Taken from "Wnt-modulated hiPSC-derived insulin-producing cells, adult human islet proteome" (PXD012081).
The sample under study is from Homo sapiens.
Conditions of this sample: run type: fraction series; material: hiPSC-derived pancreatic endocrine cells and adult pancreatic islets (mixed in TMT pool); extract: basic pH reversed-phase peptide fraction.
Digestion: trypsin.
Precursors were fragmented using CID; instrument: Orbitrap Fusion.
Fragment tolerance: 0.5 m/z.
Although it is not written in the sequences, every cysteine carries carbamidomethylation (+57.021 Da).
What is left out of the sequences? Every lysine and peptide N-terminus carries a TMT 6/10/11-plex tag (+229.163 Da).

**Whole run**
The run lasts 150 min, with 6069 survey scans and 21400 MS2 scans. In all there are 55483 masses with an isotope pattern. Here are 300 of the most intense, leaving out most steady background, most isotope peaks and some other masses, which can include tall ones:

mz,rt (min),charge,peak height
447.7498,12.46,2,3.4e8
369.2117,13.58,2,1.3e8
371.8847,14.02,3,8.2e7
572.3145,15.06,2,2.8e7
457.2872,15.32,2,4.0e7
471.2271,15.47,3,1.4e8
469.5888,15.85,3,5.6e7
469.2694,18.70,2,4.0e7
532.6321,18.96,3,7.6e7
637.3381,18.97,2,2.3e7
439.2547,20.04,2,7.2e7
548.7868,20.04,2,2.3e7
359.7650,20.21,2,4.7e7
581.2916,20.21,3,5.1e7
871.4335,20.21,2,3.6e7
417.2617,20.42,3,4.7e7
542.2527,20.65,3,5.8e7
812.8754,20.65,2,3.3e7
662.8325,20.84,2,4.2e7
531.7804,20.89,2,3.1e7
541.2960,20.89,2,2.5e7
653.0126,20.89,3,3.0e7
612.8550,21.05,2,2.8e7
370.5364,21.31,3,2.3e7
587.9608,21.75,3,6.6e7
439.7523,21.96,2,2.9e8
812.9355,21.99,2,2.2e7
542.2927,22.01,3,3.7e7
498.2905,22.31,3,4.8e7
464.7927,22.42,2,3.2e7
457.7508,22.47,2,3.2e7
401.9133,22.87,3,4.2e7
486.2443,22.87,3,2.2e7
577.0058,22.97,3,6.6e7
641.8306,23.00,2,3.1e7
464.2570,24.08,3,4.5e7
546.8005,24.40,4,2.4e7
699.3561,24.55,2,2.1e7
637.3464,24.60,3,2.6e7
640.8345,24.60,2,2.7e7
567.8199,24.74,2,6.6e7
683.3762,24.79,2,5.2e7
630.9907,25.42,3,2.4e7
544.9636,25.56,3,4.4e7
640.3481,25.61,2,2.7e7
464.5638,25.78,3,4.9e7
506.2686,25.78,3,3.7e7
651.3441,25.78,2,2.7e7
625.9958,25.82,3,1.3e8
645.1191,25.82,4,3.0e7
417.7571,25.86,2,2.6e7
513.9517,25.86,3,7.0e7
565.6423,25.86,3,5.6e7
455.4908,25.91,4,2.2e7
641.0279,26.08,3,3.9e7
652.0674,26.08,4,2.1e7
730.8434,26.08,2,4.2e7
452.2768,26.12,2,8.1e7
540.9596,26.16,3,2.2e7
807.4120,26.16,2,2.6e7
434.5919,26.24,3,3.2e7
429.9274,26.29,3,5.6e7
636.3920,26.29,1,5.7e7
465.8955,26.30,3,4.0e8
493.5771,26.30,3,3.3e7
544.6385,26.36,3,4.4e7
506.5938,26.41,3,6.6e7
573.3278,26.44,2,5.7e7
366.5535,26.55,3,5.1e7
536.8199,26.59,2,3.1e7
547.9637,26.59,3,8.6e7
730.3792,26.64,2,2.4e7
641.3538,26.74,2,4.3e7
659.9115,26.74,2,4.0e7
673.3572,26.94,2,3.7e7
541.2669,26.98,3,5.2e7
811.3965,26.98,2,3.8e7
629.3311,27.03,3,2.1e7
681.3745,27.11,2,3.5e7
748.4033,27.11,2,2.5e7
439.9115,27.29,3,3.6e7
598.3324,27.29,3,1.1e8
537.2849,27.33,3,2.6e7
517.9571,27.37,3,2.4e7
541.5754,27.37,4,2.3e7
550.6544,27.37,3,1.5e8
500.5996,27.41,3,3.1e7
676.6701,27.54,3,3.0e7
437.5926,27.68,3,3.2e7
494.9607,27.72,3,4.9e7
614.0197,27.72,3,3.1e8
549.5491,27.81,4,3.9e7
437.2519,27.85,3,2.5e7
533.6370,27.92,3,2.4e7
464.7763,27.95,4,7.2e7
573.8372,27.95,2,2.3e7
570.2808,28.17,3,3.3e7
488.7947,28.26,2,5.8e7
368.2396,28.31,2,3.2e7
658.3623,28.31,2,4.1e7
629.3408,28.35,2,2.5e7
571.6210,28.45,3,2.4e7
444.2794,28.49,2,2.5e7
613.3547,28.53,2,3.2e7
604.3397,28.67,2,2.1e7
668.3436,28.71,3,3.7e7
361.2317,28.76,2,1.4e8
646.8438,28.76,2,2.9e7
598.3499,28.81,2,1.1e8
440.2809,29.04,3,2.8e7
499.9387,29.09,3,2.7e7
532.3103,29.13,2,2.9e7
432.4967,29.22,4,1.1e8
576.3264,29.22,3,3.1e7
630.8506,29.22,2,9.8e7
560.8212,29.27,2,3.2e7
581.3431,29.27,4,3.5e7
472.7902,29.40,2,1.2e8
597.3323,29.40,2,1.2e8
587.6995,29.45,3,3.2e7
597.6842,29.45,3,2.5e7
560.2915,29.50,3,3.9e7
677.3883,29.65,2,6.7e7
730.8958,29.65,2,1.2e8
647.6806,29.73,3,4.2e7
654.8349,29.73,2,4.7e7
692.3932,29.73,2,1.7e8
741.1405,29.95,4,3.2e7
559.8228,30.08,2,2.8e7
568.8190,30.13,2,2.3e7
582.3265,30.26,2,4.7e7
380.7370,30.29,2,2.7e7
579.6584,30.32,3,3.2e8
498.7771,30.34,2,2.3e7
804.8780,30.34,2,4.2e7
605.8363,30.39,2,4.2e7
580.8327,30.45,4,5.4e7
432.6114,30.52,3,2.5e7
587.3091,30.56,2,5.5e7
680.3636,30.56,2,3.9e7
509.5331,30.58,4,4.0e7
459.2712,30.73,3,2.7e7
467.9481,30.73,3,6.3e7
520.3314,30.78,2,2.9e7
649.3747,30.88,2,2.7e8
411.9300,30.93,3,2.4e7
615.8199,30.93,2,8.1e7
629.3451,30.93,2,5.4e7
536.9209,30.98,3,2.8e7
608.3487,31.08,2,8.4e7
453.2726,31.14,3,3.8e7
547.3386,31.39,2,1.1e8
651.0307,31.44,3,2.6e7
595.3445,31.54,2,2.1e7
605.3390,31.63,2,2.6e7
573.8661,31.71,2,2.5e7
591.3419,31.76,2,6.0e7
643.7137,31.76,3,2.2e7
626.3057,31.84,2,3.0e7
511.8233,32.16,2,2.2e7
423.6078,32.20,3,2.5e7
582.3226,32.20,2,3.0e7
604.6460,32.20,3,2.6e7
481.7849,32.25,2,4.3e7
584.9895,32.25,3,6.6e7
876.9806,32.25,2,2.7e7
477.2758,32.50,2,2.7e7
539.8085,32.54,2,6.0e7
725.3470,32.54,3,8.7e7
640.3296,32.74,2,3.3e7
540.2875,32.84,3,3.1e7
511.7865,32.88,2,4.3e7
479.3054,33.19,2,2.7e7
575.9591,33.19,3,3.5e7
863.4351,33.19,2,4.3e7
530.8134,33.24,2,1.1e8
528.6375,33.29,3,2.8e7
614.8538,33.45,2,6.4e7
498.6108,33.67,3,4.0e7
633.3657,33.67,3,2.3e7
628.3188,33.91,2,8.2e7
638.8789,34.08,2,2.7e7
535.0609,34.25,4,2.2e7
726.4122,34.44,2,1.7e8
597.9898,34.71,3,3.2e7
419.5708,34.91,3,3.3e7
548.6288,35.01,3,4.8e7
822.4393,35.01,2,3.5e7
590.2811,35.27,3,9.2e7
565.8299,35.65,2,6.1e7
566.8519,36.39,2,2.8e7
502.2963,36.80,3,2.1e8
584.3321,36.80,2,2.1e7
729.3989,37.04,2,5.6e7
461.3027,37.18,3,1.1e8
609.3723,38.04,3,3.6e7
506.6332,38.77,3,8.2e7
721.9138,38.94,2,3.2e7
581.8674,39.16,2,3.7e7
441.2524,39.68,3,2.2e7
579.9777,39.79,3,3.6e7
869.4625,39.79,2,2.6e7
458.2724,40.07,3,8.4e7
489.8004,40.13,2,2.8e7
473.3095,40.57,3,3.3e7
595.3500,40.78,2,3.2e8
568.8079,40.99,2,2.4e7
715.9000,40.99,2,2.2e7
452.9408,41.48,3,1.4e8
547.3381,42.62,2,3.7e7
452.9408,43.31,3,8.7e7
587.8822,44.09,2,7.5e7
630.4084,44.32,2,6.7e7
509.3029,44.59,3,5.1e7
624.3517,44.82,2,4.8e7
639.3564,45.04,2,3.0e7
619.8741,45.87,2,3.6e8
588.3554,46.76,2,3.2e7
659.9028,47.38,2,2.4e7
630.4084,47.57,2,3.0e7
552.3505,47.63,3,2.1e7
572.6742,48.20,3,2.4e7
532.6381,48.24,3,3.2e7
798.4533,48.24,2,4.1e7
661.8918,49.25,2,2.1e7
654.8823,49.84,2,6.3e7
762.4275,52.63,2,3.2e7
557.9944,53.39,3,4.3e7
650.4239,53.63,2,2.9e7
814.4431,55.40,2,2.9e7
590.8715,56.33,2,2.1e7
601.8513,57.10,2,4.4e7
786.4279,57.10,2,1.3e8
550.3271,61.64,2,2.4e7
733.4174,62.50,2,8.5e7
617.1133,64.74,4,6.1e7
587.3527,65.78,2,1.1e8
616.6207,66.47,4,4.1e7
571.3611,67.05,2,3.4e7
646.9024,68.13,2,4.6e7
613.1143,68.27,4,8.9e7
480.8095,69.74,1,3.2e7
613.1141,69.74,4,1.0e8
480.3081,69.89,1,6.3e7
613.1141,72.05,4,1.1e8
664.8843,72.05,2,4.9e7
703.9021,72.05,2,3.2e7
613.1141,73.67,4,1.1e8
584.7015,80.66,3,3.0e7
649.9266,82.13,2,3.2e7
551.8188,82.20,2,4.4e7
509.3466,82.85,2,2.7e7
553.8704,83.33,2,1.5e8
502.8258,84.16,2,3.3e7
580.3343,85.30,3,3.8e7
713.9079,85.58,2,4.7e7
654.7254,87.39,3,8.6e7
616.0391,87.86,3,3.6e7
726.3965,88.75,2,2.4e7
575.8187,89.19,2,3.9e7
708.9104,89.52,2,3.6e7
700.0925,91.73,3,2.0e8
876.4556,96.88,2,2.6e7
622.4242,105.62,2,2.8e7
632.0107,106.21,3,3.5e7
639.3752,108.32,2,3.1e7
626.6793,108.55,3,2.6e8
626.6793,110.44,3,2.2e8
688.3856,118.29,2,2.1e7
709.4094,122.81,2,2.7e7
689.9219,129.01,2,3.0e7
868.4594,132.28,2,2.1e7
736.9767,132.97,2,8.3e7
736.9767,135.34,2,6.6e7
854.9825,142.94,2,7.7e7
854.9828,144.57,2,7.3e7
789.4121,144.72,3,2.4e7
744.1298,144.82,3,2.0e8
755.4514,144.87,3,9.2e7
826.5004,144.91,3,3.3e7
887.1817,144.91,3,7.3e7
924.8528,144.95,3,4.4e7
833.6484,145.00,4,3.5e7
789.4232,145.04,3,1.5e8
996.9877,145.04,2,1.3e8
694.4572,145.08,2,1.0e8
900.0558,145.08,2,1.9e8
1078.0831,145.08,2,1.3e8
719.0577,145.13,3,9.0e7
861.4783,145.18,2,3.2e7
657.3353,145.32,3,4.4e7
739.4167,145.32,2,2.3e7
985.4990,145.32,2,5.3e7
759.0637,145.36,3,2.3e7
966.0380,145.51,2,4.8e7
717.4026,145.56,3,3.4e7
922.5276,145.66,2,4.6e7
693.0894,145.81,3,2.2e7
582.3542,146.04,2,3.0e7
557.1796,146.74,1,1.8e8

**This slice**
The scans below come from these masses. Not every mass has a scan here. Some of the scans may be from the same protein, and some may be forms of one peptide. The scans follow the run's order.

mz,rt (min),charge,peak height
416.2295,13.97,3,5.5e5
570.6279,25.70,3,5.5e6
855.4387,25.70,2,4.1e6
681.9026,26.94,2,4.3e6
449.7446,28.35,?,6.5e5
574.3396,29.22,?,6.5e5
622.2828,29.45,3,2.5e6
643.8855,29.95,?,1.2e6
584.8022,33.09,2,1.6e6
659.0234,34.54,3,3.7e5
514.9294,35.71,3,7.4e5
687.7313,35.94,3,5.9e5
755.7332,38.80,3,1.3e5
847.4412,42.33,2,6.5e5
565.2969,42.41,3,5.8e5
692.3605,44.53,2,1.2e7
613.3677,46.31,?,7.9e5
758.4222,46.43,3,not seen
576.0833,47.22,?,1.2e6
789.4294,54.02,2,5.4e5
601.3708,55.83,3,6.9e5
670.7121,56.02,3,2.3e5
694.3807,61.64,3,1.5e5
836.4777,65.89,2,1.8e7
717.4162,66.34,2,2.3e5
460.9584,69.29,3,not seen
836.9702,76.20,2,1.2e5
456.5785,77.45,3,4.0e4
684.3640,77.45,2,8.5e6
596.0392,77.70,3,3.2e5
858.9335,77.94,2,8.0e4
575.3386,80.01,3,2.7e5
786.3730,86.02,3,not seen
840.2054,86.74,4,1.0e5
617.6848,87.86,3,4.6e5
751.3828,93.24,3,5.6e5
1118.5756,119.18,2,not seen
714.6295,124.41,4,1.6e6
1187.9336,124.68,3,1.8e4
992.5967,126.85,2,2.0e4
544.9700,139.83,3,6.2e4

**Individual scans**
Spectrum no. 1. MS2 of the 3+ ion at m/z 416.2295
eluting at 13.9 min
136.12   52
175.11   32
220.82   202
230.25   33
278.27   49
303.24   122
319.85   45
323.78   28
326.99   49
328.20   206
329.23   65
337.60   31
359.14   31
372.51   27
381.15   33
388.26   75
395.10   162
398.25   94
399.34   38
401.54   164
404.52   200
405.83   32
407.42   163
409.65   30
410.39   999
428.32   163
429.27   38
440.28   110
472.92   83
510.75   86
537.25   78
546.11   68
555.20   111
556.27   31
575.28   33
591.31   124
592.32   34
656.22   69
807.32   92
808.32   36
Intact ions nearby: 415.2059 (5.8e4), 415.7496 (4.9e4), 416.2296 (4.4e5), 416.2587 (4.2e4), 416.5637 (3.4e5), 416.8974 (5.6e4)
Top hit: VVYTDHQR (0.99)
Peak annotations: 136.12 immonium Y, 175.11 y1+, 220.82 y3++, 278.27 y4++, 303.24 y2+, 395.10 b5-H2O++, 404.52 b5++, 428.32 b2+, 429.27 b2+ 13C, 440.28 y3+, 472.92 b6++, 555.20 y4+, 556.27 y4+ 13C, 591.31 b3+, 592.32 b3+ 13C, 656.22 y5+, 807.32 b5+, 808.32 b5+ 13C

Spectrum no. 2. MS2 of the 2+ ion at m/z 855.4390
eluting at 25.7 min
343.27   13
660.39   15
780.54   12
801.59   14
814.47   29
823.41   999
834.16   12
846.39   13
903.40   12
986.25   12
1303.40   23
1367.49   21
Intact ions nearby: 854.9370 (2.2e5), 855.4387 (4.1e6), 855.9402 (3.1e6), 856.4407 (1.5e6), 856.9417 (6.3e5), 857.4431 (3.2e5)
Top hit: ITSEM(+15.99)GSASQANIR (0.90)
Peak annotations: 343.27 b1+, 660.39 b4+, 1367.49 y13+

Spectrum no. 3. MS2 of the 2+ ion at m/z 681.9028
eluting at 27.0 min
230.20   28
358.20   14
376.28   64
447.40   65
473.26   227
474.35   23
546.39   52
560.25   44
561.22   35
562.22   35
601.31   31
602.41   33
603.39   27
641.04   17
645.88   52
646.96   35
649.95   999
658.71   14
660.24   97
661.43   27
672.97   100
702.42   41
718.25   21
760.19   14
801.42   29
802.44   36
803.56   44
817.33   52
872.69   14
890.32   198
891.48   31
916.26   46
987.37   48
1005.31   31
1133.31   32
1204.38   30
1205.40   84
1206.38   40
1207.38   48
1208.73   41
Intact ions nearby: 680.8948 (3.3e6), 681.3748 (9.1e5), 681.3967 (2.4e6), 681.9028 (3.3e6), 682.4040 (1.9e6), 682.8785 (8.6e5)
Top hit: GADSTGVVAK (0.99)
Peak annotations: 376.28 y1+, 447.40 y2+, 473.26 b3+, 474.35 b3+ 13C, 546.39 y3+, 560.25 b4+, 672.97 parent-H2O++, 702.42 y5+, 718.25 b6+, 803.56 y6+, 817.33 b7+, 890.32 y7+, 891.48 y7+ 13C

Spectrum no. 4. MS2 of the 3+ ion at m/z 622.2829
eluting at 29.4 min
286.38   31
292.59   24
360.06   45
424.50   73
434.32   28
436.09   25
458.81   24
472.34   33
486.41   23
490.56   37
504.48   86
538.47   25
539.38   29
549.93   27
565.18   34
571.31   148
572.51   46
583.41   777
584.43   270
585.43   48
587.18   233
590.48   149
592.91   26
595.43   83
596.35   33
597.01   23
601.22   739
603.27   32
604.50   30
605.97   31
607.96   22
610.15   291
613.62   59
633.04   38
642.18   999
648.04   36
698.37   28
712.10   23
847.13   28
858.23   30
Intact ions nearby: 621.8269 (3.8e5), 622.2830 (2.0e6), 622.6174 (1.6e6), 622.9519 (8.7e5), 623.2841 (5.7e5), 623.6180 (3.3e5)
Top hit: GFHM(+15.99)ECCDPPLTR (0.99)
Peak annotations: 434.32 b2+, 486.41 y4+, 504.48 b6++, 571.31 b3+, 572.51 b3+ 13C, 583.41 y5+, 642.18 b8++, 698.37 y6+

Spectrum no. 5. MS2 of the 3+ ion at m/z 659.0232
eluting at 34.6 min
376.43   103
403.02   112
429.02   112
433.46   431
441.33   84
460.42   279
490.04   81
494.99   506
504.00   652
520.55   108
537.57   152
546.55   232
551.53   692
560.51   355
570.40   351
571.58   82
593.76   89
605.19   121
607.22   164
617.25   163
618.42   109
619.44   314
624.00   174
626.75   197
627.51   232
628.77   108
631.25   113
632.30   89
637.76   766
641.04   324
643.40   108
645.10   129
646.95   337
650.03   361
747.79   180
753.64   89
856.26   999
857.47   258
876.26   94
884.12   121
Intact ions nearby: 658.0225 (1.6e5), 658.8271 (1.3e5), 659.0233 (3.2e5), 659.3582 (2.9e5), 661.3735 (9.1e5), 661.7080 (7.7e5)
Top hit: QVLPHDSLPANSQPSR (0.90)
Peak annotations: 403.02 b5++, 429.02 y8++, 460.42 b6++, 504.00 b7++, 551.53 b8-H2O++, 560.51 b8++, 570.40 b3+, 571.58 b3+ 13C, 856.26 y8+

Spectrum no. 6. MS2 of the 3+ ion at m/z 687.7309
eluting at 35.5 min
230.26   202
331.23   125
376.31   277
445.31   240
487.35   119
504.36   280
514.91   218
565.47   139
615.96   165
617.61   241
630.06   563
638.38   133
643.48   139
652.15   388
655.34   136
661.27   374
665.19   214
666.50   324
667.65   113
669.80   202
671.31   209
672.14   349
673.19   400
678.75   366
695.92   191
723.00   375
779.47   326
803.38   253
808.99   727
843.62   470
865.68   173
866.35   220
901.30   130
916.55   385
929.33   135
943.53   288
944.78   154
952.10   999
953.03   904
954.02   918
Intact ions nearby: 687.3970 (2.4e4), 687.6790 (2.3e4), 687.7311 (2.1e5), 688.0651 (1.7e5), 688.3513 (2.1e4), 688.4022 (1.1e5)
Top hit: TNPEKTEDALQK (0.99)
Peak annotations: 331.23 b1+, 376.31 y1+, 445.31 b2+, 487.35 y2-NH3+, 504.36 y2+, 514.91 b5++, 565.47 b6++, 617.61 y3+, 630.06 b7++, 643.48 a4+, 671.31 b4+, 695.92 y8++, 723.00 b9++, 779.47 b10++, 803.38 y5+, 808.99 y10++, 843.62 b11++, 866.35 y11++

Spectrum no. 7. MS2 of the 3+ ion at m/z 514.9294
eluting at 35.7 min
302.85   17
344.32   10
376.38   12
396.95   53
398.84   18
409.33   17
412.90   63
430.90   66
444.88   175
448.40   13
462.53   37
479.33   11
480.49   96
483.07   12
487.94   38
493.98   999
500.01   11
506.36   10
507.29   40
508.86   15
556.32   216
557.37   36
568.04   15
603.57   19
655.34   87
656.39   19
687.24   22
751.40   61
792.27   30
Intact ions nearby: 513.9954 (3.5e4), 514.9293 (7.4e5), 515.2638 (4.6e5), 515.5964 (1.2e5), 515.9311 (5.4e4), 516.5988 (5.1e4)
Top hit: NYPM(+15.99)HVFAYR (0.99)
Peak annotations: 396.95 y6++, 444.88 b5++, 493.98 b6++, 507.29 b2+, 556.32 y4+, 557.37 y4+ 13C, 655.34 y5+, 656.39 y5+ 13C, 751.40 b4+

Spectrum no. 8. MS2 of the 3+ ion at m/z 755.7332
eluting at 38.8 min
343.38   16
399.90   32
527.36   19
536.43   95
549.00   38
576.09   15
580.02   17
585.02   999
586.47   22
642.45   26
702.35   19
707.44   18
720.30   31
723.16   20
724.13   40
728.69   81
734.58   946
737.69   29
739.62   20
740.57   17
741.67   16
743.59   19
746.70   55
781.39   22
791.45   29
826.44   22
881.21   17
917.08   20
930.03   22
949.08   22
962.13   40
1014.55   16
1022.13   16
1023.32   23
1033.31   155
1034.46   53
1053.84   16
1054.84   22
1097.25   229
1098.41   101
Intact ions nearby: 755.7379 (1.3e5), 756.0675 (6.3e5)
Top hit: IVAERPGTN(+0.98)STGPAPM(+15.99)APPR (0.80); or something unlisted (0.20)
Peak annotations: 399.90 b5++, 585.02 b9++ or y17+++, 642.45 b4+, 734.58 y15++, 781.39 b5-NH3+, 791.45 b14++, 949.08 b17++, 962.13 y19++, 1097.25 y11+, 1098.41 y11+ 13C

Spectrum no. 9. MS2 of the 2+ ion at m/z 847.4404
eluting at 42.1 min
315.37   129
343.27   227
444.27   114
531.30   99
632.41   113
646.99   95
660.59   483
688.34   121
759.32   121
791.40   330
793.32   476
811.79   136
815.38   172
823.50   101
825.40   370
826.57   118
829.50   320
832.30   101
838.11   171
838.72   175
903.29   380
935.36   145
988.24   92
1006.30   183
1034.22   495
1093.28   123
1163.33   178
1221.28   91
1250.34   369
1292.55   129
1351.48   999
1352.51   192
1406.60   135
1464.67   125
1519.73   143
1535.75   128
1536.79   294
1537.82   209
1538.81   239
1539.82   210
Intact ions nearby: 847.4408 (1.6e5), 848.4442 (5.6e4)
Compared with scan 2, the neutral mass is about 16.00 Da lighter. The peaks in common include that scan's b1+ and b4+. Shifted by that mass: that scan's y13+ to 1351.48.
Top hit: ITSEMGSASQANIR (0.99)
Peak annotations: 343.27 b1+, 444.27 b2+, 531.30 b3+, 632.41 a4+, 660.59 b4+, 688.34 y6+, 759.32 y7+, 791.40 b5+, 838.11 parent-H2O++, 903.29 y9+, 935.36 b7+, 1006.30 b8+, 1034.22 y10+, 1093.28 b9+, 1163.33 y11+, 1221.28 b10+, 1250.34 y12+, 1292.55 b11+, 1351.48 y13+, 1352.51 y13+ 13C, 1406.60 b12+, 1519.73 b13+

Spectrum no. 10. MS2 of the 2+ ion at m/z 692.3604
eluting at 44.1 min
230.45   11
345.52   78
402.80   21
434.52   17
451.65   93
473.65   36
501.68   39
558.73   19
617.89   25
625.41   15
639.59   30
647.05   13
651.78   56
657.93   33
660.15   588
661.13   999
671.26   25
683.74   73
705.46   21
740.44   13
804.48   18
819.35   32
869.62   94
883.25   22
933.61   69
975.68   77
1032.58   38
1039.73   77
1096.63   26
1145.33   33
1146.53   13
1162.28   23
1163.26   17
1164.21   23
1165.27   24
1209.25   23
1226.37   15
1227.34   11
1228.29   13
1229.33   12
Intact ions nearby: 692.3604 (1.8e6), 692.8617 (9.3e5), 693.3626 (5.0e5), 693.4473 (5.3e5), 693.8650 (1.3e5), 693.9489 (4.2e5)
Top hit: DGVGM(+15.99)VEYLR (0.99)
Peak annotations: 345.52 b1+, 451.65 y3+, 473.65 a3+, 501.68 b3+, 683.74 parent-H2O++, 705.46 b5+, 804.48 b6+, 933.61 b7+, 1039.73 y9+, 1096.63 b8+

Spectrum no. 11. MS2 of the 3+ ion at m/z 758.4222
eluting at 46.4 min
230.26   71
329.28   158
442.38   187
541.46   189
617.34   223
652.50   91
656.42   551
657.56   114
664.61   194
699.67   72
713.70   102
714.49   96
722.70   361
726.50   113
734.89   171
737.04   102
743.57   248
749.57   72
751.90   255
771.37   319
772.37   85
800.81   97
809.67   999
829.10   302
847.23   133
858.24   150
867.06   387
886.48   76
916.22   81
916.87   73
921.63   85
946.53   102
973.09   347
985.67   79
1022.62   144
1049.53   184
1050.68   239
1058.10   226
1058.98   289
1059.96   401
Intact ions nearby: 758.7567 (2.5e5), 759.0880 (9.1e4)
Top hit: VLVN(+0.98)DAQKVTEGQQER (0.99)
Peak annotations: 329.28 b1+, 442.38 b2+, 541.46 b3+, 617.34 y5+, 652.50 y9++, 656.42 b4+, 657.56 b4+ 13C, 664.61 b8++, 751.90 y11++, 771.37 b5+, 772.37 b5+ 13C, 809.67 y12++, 829.10 b11++, 867.06 y13++, 916.87 y14++, 921.63 b13++, 946.53 y8+, 973.09 y15++, 985.67 b14++

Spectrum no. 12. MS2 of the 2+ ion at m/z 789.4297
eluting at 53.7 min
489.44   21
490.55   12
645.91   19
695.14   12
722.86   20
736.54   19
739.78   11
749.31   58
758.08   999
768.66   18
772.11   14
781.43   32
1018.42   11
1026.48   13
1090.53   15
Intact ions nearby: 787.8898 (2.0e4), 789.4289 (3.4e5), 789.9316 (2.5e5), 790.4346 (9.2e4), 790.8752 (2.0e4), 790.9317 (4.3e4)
Top hit: AM(+15.99)LLQGTESLNR (0.60); or something unlisted (0.40)
Peak annotations: 489.44 y4+

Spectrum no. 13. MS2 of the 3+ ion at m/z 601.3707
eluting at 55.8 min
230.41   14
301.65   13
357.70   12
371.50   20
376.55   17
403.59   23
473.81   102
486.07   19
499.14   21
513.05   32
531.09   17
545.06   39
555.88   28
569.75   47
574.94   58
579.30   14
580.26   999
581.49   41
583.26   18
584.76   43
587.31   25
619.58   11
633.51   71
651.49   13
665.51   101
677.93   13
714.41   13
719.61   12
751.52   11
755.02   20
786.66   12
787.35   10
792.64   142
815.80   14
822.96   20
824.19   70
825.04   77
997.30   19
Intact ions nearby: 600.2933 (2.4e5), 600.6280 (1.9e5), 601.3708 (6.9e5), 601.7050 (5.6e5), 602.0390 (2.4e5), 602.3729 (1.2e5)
Top hit: AM(+15.99)KPWIQPK (0.90)
Peak annotations: 403.59 b3++, 473.81 y2+, 545.06 b5++, 665.51 b7++

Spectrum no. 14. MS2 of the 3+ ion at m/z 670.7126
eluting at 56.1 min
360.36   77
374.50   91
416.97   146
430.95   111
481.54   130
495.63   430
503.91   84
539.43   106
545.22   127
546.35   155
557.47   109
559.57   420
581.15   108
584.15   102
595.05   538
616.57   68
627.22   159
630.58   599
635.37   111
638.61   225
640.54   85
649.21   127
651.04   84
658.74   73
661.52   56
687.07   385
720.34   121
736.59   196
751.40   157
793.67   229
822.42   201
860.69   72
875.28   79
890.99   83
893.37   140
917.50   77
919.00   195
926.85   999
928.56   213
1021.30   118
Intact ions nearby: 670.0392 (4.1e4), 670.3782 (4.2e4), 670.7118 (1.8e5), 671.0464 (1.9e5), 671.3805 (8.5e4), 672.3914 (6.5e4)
Top hit: KCLEQAALVNYSR (0.99)
Peak annotations: 374.50 b2++, 430.95 b3++, 495.63 b4++, 539.43 y4+, 559.57 b5++ or a1+, 595.05 b6++, 630.58 b7++, 687.07 b8++, 736.59 b9++, 751.40 y6+, 793.67 b10++, 822.42 y7+, 860.69 b3+, 893.37 y8+, 919.00 b12++

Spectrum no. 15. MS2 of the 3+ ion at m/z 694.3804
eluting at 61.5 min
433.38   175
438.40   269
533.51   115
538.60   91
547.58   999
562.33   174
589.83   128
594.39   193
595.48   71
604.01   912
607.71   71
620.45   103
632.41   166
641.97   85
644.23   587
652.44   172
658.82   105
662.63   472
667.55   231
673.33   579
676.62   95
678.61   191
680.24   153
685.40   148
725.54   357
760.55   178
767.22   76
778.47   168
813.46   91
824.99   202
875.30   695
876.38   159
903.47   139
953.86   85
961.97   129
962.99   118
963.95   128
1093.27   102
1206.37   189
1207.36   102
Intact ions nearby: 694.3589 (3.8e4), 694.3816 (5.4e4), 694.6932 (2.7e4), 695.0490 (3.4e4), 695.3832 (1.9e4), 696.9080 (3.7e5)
Top hit: RSSGFISELPSEEGK (0.90)
Peak annotations: 433.38 y2+, 438.40 y6++, 547.58 b8++, 562.33 y3+, 604.01 b9++, 652.44 b10++, 673.33 y4-H2O+, 760.55 b12++, 778.47 y5+, 824.99 b13++, 875.30 y6+, 876.38 y6+ 13C

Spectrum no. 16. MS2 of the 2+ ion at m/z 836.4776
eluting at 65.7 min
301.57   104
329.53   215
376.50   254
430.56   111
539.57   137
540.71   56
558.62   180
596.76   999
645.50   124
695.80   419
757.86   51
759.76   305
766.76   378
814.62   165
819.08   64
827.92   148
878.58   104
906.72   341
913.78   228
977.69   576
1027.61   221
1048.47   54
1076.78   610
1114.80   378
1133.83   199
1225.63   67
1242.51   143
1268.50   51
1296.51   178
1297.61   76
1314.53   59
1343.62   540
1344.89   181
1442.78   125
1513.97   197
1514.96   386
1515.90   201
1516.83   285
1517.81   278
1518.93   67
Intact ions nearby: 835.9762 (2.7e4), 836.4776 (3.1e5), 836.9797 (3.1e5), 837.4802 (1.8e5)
Top hit: VTQSNFAVGYK (0.99)
Peak annotations: 301.57 a1+, 329.53 b1+, 376.50 y1+, 430.56 b2+, 539.57 y2+, 558.62 b3+, 596.76 y3+, 645.50 b4+, 695.80 y4+, 759.76 b5+, 766.76 y5+, 827.92 parent-H2O++, 906.72 b6+, 913.78 y6+, 977.69 b7+, 1027.61 y7+, 1076.78 b8+, 1114.80 y8+, 1133.83 b9+, 1343.62 y10+

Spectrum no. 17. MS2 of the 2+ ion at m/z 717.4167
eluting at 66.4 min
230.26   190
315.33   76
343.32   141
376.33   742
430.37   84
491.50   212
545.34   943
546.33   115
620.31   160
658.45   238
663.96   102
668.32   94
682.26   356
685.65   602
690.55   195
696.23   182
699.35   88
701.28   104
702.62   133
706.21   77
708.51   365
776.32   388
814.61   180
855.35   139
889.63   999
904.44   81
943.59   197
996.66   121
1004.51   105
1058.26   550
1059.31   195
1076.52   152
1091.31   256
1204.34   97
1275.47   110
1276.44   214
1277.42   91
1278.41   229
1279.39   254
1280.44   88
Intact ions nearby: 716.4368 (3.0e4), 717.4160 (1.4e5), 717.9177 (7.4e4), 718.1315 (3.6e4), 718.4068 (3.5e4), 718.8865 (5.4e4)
Top hit: LSDIGVEDK (0.99)
Peak annotations: 315.33 a1+, 343.32 b1+, 376.33 y1+, 430.37 b2+, 491.50 y2+, 545.34 b3+, 546.33 b3+ 13C, 620.31 y3+, 658.45 b4+, 708.51 parent-H2O++, 776.32 y5+, 814.61 b6+, 889.63 y6+, 943.59 b7+, 1004.51 y7+

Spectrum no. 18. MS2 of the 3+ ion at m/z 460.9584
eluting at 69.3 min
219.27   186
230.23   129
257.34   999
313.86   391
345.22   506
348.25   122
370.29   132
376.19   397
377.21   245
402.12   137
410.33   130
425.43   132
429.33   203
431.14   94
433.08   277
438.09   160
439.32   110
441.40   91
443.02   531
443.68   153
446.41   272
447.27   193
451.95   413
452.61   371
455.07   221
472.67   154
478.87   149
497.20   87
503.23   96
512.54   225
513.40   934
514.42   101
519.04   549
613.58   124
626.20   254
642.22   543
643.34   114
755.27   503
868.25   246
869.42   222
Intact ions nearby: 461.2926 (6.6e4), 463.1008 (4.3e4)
Top hit: DPSLLLHK (0.98)
Peak annotations: 257.34 y2++, 313.86 y6+++ or y3++, 345.22 b1+, 370.29 y4++, 376.19 y1+, 455.07 parent-H2O+++, 503.23 b7++, 513.40 y2+, 514.42 y2+ 13C, 519.04 y7++, 626.20 y3+, 642.22 b4+, 643.34 b4+ 13C, 755.27 b5+, 868.25 b6+

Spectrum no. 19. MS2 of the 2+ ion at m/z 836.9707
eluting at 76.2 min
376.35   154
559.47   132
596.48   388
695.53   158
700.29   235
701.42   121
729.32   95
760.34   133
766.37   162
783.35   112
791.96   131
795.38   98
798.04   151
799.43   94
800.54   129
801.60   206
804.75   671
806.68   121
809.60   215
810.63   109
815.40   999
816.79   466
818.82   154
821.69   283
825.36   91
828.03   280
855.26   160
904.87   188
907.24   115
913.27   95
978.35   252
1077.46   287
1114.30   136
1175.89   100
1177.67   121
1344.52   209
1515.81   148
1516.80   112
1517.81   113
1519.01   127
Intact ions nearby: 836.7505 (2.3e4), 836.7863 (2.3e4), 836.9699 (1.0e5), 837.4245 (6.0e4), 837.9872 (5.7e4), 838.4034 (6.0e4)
Compared with scan 16, the neutral mass is about 0.99 Da heavier. The peaks in common include that scan's y1+, y3+, y4+, y5+ and y8+.
Top hit: VTQ(+0.98)SNFAVGYK (0.90); or VTQSN(+0.98)FAVGYK (0.05)
These differ only in where the modification sits.
Peak annotations, taking the likeliest candidate: 376.35 y1+, 559.47 b3+, 596.48 y3+, 695.53 y4+, 760.34 b5+, 766.37 y5+, 828.03 parent-H2O++, 907.24 b6+, 913.27 y6+, 978.35 b7+, 1077.46 b8+, 1114.30 y8+, 1344.52 y10+

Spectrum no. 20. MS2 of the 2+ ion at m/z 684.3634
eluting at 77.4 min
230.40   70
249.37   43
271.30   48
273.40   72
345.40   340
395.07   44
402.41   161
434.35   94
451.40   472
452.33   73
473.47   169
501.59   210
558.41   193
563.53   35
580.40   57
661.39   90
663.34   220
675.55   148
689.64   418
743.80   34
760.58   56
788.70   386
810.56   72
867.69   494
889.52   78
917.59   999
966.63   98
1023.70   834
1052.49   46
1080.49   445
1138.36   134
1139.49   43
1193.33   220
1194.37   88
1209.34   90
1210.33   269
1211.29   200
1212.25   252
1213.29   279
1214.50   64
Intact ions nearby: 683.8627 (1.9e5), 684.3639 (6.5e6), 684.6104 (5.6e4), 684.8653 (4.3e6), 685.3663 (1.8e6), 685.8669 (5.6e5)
Relative to scan 10, this peptide measures about 15.99 Da lighter. The peaks in common include that scan's b1+, b3+ and y3+. Shifted by that mass: scan 10's b5+ to 689.64, b6+ to 788.70, b7+ to 917.59, b8+ to 1080.49, y9+ to 1023.70.
Top hit: DGVGMVEYLR (0.99)
Peak annotations: 271.30 y2-NH3+, 345.40 b1+, 402.41 b2+, 434.35 y3-NH3+ or y7++, 451.40 y3+, 452.33 y3+ 13C, 473.47 a3+, 501.59 b3+, 558.41 b4+, 563.53 y4-NH3+, 580.40 y4+, 661.39 y5-H2O+ or a5+, 675.55 parent-H2O++, 689.64 b5+, 760.58 a6+, 788.70 b6+, 810.56 y6+, 867.69 y7+, 889.52 a7+, 917.59 b7+, 966.63 y8+, 1023.70 y9+, 1080.49 b8+

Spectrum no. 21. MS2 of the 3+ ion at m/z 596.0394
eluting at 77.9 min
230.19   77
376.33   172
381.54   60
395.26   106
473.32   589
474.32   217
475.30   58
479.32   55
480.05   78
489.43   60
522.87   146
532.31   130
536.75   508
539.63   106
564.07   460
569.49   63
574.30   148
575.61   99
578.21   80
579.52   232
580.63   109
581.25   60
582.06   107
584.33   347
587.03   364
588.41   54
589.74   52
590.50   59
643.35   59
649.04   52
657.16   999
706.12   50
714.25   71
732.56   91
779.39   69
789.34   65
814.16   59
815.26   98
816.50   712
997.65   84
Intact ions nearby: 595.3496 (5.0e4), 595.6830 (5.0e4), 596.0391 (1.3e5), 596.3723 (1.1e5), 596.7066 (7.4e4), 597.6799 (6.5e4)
Relative to scan 13, the neutral mass is about 15.99 Da lighter. Shared peaks include that scan's y2+. Moved by the same mass, divided by the ion's charge: that scan's b3++ to 395.26, b5++ to 536.75, b7++ to 657.16.
Top hit: AMKPWIQPK (0.95)
Peak annotations: 376.33 y1+, 395.26 b3++, 473.32 y2+, 474.32 y2+ 13C, 536.75 b5++, 584.33 b6-H2O++ or y3-NH3+, 657.16 b7++, 706.12 b8++, 789.34 b3+, 997.65 y6+

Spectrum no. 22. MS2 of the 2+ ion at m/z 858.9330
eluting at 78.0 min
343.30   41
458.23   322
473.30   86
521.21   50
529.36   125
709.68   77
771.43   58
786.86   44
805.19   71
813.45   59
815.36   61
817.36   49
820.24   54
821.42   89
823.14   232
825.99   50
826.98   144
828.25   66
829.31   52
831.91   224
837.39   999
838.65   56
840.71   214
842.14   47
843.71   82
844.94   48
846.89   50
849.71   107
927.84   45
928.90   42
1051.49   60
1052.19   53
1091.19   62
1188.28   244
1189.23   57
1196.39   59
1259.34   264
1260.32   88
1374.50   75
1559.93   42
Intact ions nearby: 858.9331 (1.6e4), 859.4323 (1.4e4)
Top hit: IDAPPSASVEWCR (0.90)
Peak annotations: 458.23 b2+, 521.21 y3+, 529.36 b3+, 849.71 parent-H2O++, 1091.19 y9+, 1188.28 y10+, 1189.23 y10+ 13C, 1196.39 b10+, 1259.34 y11+, 1260.32 y11+ 13C, 1374.50 y12+

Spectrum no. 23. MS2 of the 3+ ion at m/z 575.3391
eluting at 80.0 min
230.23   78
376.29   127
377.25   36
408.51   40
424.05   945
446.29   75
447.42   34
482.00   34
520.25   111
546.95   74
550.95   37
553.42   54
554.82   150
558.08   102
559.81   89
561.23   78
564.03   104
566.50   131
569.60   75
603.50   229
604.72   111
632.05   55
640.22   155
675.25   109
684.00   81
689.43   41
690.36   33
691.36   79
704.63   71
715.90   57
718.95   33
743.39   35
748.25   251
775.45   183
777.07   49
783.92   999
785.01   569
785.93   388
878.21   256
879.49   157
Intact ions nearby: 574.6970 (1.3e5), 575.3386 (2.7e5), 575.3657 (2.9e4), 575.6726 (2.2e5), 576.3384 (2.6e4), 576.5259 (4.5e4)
Top hit: SEWMDLKK (0.99)
Peak annotations: 376.29 y1+, 377.25 y1+ 13C, 424.05 y3++, 446.29 b2+, 546.95 y5++, 569.60 parent-H2O+++, 640.22 y6++, 675.25 b7++, 704.63 y7++, 878.21 b5+

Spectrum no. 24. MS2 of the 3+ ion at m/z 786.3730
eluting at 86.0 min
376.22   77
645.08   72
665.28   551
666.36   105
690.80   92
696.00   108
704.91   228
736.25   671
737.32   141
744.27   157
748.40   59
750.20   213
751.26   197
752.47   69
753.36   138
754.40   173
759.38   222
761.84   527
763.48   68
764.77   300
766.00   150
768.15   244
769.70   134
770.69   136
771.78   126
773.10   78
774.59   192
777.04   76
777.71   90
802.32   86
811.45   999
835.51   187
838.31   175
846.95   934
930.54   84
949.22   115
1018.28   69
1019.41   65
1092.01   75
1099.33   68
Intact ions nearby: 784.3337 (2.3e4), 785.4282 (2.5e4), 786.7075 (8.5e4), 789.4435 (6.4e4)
Top hit: HAVSFM(+15.99)TCTQNVAPDMFR (0.90)
Peak annotations: 665.28 y5+, 666.36 y5+ 13C, 696.00 b10-H2O++, 704.91 b10++, 736.25 y6+, 737.32 y6+ 13C, 761.84 b11++, 802.32 b12-H2O++, 811.45 b12++, 835.51 y7+, 846.95 b13++, 949.22 y8+, 1018.28 b16++, 1092.01 b17++

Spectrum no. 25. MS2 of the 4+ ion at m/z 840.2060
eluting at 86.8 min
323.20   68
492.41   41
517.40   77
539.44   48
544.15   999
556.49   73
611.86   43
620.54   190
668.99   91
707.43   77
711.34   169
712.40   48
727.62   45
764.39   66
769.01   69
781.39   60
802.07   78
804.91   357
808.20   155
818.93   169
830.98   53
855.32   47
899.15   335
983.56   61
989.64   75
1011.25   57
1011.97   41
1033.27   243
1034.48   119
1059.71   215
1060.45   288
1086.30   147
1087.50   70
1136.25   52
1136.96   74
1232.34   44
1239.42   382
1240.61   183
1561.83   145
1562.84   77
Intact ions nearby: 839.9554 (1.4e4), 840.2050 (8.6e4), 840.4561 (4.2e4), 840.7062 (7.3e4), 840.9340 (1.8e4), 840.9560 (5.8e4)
Top hit: LQQQQQQQPPQPPPPPPQPPQPQPGPLR (0.90)
Peak annotations: 539.44 y5+, 544.15 y10++, 620.54 b8++, 668.99 b9++, 764.39 y7+, 802.07 y15++, 855.32 b5+, 899.15 y17++, 983.56 b6+, 989.64 y9+, 1011.97 y19++, 1060.45 y20++, 1086.30 y10+, 1087.50 y10+ 13C, 1239.42 b8+, 1240.61 b8+ 13C, 1561.83 b11+, 1562.84 b11+ 13C

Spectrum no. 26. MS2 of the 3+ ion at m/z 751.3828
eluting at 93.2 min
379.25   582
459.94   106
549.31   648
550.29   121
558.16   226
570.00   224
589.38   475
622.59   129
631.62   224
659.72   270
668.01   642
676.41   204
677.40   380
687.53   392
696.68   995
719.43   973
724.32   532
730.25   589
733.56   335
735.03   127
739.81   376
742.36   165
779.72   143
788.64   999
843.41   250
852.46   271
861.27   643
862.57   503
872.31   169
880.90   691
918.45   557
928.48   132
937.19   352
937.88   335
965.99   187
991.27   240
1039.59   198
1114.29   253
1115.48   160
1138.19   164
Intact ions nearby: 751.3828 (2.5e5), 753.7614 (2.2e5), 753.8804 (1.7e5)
Top hit: M(+15.99)LVSGQGPVM(+15.99)ENAQGLGFR (0.99)
Peak annotations: 379.25 y3+, 459.94 b7++, 549.31 y5+, 550.29 y5+ 13C, 558.16 b9++, 570.00 y10++, 589.38 b3+, 622.59 b10-H2O++, 631.62 b10++, 668.01 y12++, 676.41 b4+, 677.40 y6+, 696.68 y13++, 733.56 b5+, 788.64 b13++, 843.41 b6-H2O+ or b14-H2O++, 852.46 b14++, 862.57 y8+, 880.90 b15++, 918.45 b7+, 928.48 b16-H2O++, 937.88 b16++, 965.99 b17++, 991.27 y9+, 1039.59 b18++

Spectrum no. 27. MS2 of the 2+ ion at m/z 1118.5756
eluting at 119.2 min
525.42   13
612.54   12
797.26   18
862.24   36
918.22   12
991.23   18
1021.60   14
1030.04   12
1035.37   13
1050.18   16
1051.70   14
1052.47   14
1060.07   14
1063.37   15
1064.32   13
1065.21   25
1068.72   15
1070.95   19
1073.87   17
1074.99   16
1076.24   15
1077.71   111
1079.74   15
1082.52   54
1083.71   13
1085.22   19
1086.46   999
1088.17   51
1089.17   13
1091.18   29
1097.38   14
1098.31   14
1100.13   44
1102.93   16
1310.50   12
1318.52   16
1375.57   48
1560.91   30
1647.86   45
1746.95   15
Top hit: M(+15.99)LVSGQGPVMENAQGLGFR (0.90)
Peak annotations: 862.24 y8+, 1086.46 a9+, 1375.57 y13+, 1560.91 y15+, 1647.86 y16+

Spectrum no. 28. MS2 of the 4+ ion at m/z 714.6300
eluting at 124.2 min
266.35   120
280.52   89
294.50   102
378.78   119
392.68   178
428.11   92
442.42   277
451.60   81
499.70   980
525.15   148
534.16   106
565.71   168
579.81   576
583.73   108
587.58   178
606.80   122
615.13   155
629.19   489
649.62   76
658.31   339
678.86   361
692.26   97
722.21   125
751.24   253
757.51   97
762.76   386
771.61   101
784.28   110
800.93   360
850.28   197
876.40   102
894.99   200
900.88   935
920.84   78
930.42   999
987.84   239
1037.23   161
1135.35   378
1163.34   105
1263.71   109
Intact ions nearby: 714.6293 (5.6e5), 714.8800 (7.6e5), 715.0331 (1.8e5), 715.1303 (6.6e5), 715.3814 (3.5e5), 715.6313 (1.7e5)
Top hit: KPVVDCVVSVPCFYTDAERR (0.99)
Peak annotations: 266.35 y4++, 294.50 b1++, 392.68 b3++, 499.70 b5++, 534.16 y13+++, 579.81 b6++, 587.58 b1+, 629.19 b7++, 649.62 y10-NH3++, 678.86 b8++, 722.21 b9++, 751.24 y12++ or y19-H2O+++, 771.61 b10++, 850.28 y14++, 920.84 y15-H2O++, 930.42 y15++, 987.84 y16++, 1037.23 y17++, 1135.35 y19++, 1163.34 b16++

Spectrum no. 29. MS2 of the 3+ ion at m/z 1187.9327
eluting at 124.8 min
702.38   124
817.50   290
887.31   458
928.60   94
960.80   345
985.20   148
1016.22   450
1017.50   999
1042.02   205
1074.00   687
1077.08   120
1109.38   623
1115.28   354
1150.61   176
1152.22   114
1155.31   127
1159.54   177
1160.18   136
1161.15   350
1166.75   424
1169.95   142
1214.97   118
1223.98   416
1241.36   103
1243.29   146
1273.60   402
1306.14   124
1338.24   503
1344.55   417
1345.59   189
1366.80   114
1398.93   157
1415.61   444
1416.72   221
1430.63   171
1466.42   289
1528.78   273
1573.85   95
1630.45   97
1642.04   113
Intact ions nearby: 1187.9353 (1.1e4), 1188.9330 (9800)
Top hit: VREAM(+15.99)CPGVSGEDSSLLLATQVEGQATNLQR (0.98)
Peak annotations: 702.38 y6+, 817.50 b13++, 887.31 y8+, 960.80 b16++, 1016.22 y9+, 1017.50 b17++, 1074.00 b18++, 1109.38 b19++, 1115.28 y10+ or y21++, 1160.18 b20++, 1214.97 b21-H2O++, 1223.98 b21++, 1243.29 y11+, 1273.60 b22++, 1338.24 b23++, 1344.55 y12+, 1345.59 y12+ 13C, 1366.80 b24++, 1415.61 y13+, 1416.72 y13+ 13C, 1466.42 b26++, 1528.78 y14+, 1573.85 b28++, 1630.45 b29++

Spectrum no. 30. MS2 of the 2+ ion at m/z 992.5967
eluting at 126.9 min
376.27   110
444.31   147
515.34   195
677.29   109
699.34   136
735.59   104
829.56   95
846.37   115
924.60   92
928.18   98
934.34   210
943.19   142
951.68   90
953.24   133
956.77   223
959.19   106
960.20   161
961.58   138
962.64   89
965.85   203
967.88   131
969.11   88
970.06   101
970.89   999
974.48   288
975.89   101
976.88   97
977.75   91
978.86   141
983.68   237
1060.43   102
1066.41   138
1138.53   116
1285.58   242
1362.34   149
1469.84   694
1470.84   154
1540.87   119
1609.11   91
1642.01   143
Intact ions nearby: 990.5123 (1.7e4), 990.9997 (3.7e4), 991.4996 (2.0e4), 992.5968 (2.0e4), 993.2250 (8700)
Top hit: LTAPSPQTIQQTLK (0.99)
Peak annotations: 376.27 y1+, 444.31 b2+, 515.34 b3+, 699.34 b5+, 735.59 y11++, 829.56 y5-NH3+, 846.37 y5+, 924.60 b7+, 983.68 parent-H2O++, 1138.53 b9+, 1469.84 y11+, 1470.84 y11+ 13C, 1540.87 y12+, 1642.01 y13+

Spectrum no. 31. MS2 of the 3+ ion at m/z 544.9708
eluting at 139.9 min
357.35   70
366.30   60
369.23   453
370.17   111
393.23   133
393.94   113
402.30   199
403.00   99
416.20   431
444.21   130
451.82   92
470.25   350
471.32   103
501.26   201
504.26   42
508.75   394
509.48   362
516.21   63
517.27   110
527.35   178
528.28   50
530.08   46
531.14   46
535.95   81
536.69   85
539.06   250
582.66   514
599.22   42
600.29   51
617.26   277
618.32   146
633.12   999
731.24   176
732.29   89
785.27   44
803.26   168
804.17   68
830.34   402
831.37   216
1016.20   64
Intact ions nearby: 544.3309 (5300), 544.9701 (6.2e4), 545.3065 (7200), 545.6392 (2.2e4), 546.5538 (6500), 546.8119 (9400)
Top hit: TEASLVWFTPPR (0.99)
Peak annotations: 366.30 b5++, 369.23 y3+, 370.17 y3+ 13C, 393.23 y6-H2O++, 402.30 y6++, 416.20 b6++, 451.82 y7++, 470.25 y4+, 471.32 y4+ 13C, 508.75 b7++ or y8++, 539.06 parent-H2O+++, 582.66 b8++, 599.22 y5-H2O+, 617.26 y5+, 633.12 b9++, 731.24 b5+, 732.29 b5+ 13C, 785.27 y6-H2O+, 803.26 y6+, 804.17 y6+ 13C, 830.34 b6+, 831.37 b6+ 13C

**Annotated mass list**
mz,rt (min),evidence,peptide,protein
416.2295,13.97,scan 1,VVYTDHQR,CDX2 (or a close relative)
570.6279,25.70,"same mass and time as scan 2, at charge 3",ITSEM(+15.99)GSASQANIR,HEATR1
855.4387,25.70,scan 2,ITSEM(+15.99)GSASQANIR,HEATR1
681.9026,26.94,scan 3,GADSTGVVAK,TRIM28
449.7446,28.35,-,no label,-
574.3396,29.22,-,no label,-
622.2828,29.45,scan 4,GFHM(+15.99)ECCDPPLTR,KAT6A
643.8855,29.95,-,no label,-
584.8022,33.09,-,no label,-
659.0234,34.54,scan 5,QVLPHDSLPANSQPSR,KAT6A
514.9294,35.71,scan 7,NYPM(+15.99)HVFAYR,PAM
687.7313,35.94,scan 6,TNPEKTEDALQK,CARMIL1
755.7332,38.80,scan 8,IVAERPGTN(+0.98)STGPAPM(+15.99)APPR (uncertain),"TRIM28, if the peptide is right"
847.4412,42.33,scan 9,ITSEMGSASQANIR,HEATR1
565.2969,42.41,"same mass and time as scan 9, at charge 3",ITSEMGSASQANIR,HEATR1
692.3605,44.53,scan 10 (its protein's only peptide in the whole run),DGVGM(+15.99)VEYLR,SRSF9 (rests on one peptide)
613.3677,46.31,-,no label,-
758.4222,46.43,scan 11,VLVN(+0.98)DAQKVTEGQQER,TRIM28
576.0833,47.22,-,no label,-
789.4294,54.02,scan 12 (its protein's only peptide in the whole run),AM(+15.99)LLQGTESLNR (uncertain),"VTI1B, if the peptide is right (rests on one peptide)"
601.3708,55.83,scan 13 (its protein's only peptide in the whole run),AM(+15.99)KPWIQPK,"CSN1S2 of Bos taurus, a contaminant (rests on one peptide)"
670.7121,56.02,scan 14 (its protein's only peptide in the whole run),KCLEQAALVNYSR,CADPS (rests on one peptide)
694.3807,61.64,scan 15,RSSGFISELPSEEGK,CARMIL1
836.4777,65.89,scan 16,VTQSNFAVGYK,VDAC1
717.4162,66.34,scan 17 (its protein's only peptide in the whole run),LSDIGVEDK,ZNF503 (rests on one peptide)
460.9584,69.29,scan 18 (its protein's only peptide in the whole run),DPSLLLHK,MFHAS1 (rests on one peptide)
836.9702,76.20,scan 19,VTQ(+0.98)SNFAVGYK (site uncertain),VDAC1
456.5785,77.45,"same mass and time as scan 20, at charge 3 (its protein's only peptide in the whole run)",DGVGMVEYLR,SRSF9 (rests on one peptide)
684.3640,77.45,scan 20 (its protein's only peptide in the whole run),DGVGMVEYLR,SRSF9 (rests on one peptide)
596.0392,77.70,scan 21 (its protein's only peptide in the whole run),AMKPWIQPK,"CSN1S2 of Bos taurus, a contaminant (rests on one peptide)"
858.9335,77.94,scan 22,IDAPPSASVEWCR,DENND4C
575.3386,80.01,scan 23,SEWMDLKK,LARP7
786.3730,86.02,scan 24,HAVSFM(+15.99)TCTQNVAPDMFR,PAM
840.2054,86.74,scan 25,LQQQQQQQPPQPPPPPPQPPQPQPGPLR,CDX2
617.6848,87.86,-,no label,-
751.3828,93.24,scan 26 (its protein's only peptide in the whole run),M(+15.99)LVSGQGPVM(+15.99)ENAQGLGFR,HDHD5 (rests on one peptide)
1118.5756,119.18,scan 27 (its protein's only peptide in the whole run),M(+15.99)LVSGQGPVMENAQGLGFR,HDHD5 (rests on one peptide)
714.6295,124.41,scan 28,KPVVDCVVSVPCFYTDAERR,HSPA4
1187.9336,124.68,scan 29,VREAM(+15.99)CPGVSGEDSSLLLATQVEGQATNLQR,JUP
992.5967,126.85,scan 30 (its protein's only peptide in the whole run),LTAPSPQTIQQTLK,GUCY1A2 (rests on one peptide)
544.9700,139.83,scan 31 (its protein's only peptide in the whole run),TEASLVWFTPPR,POLG2 (rests on one peptide)

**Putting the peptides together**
- Scans 1 and 25: 2 peptides of Homeobox protein CDX-2 (CDX2, Q99626). These scans cover residues 191-198 and 249-276 of its 313 residues. 1 of the peptides could also come from a close relative.
- Scans 3 and 11: 2 peptides of Transcription intermediary factor 1-beta (TRIM28, Q13263). These scans cover residues 312-327 and 686-695 of its 835 residues. Scan 8 may belong here too.
- Scans 4 and 5: 2 peptides of Histone acetyltransferase KAT6A (KAT6A, Q92794). These scans cover residues 287-299 and 849-864 of its 2004 residues.
- Scans 6 and 15: 2 peptides of F-actin-uncapping protein LRRC16A (CARMIL1, Q5VZK9). These scans cover residues 645-656 and 966-980 of its 1371 residues.
- Scans 7 and 24: 2 peptides of Peptidyl-glycine alpha-amidating monooxygenase (PAM, P19021). These scans cover residues 226-235 and 322-339 of its 973 residues.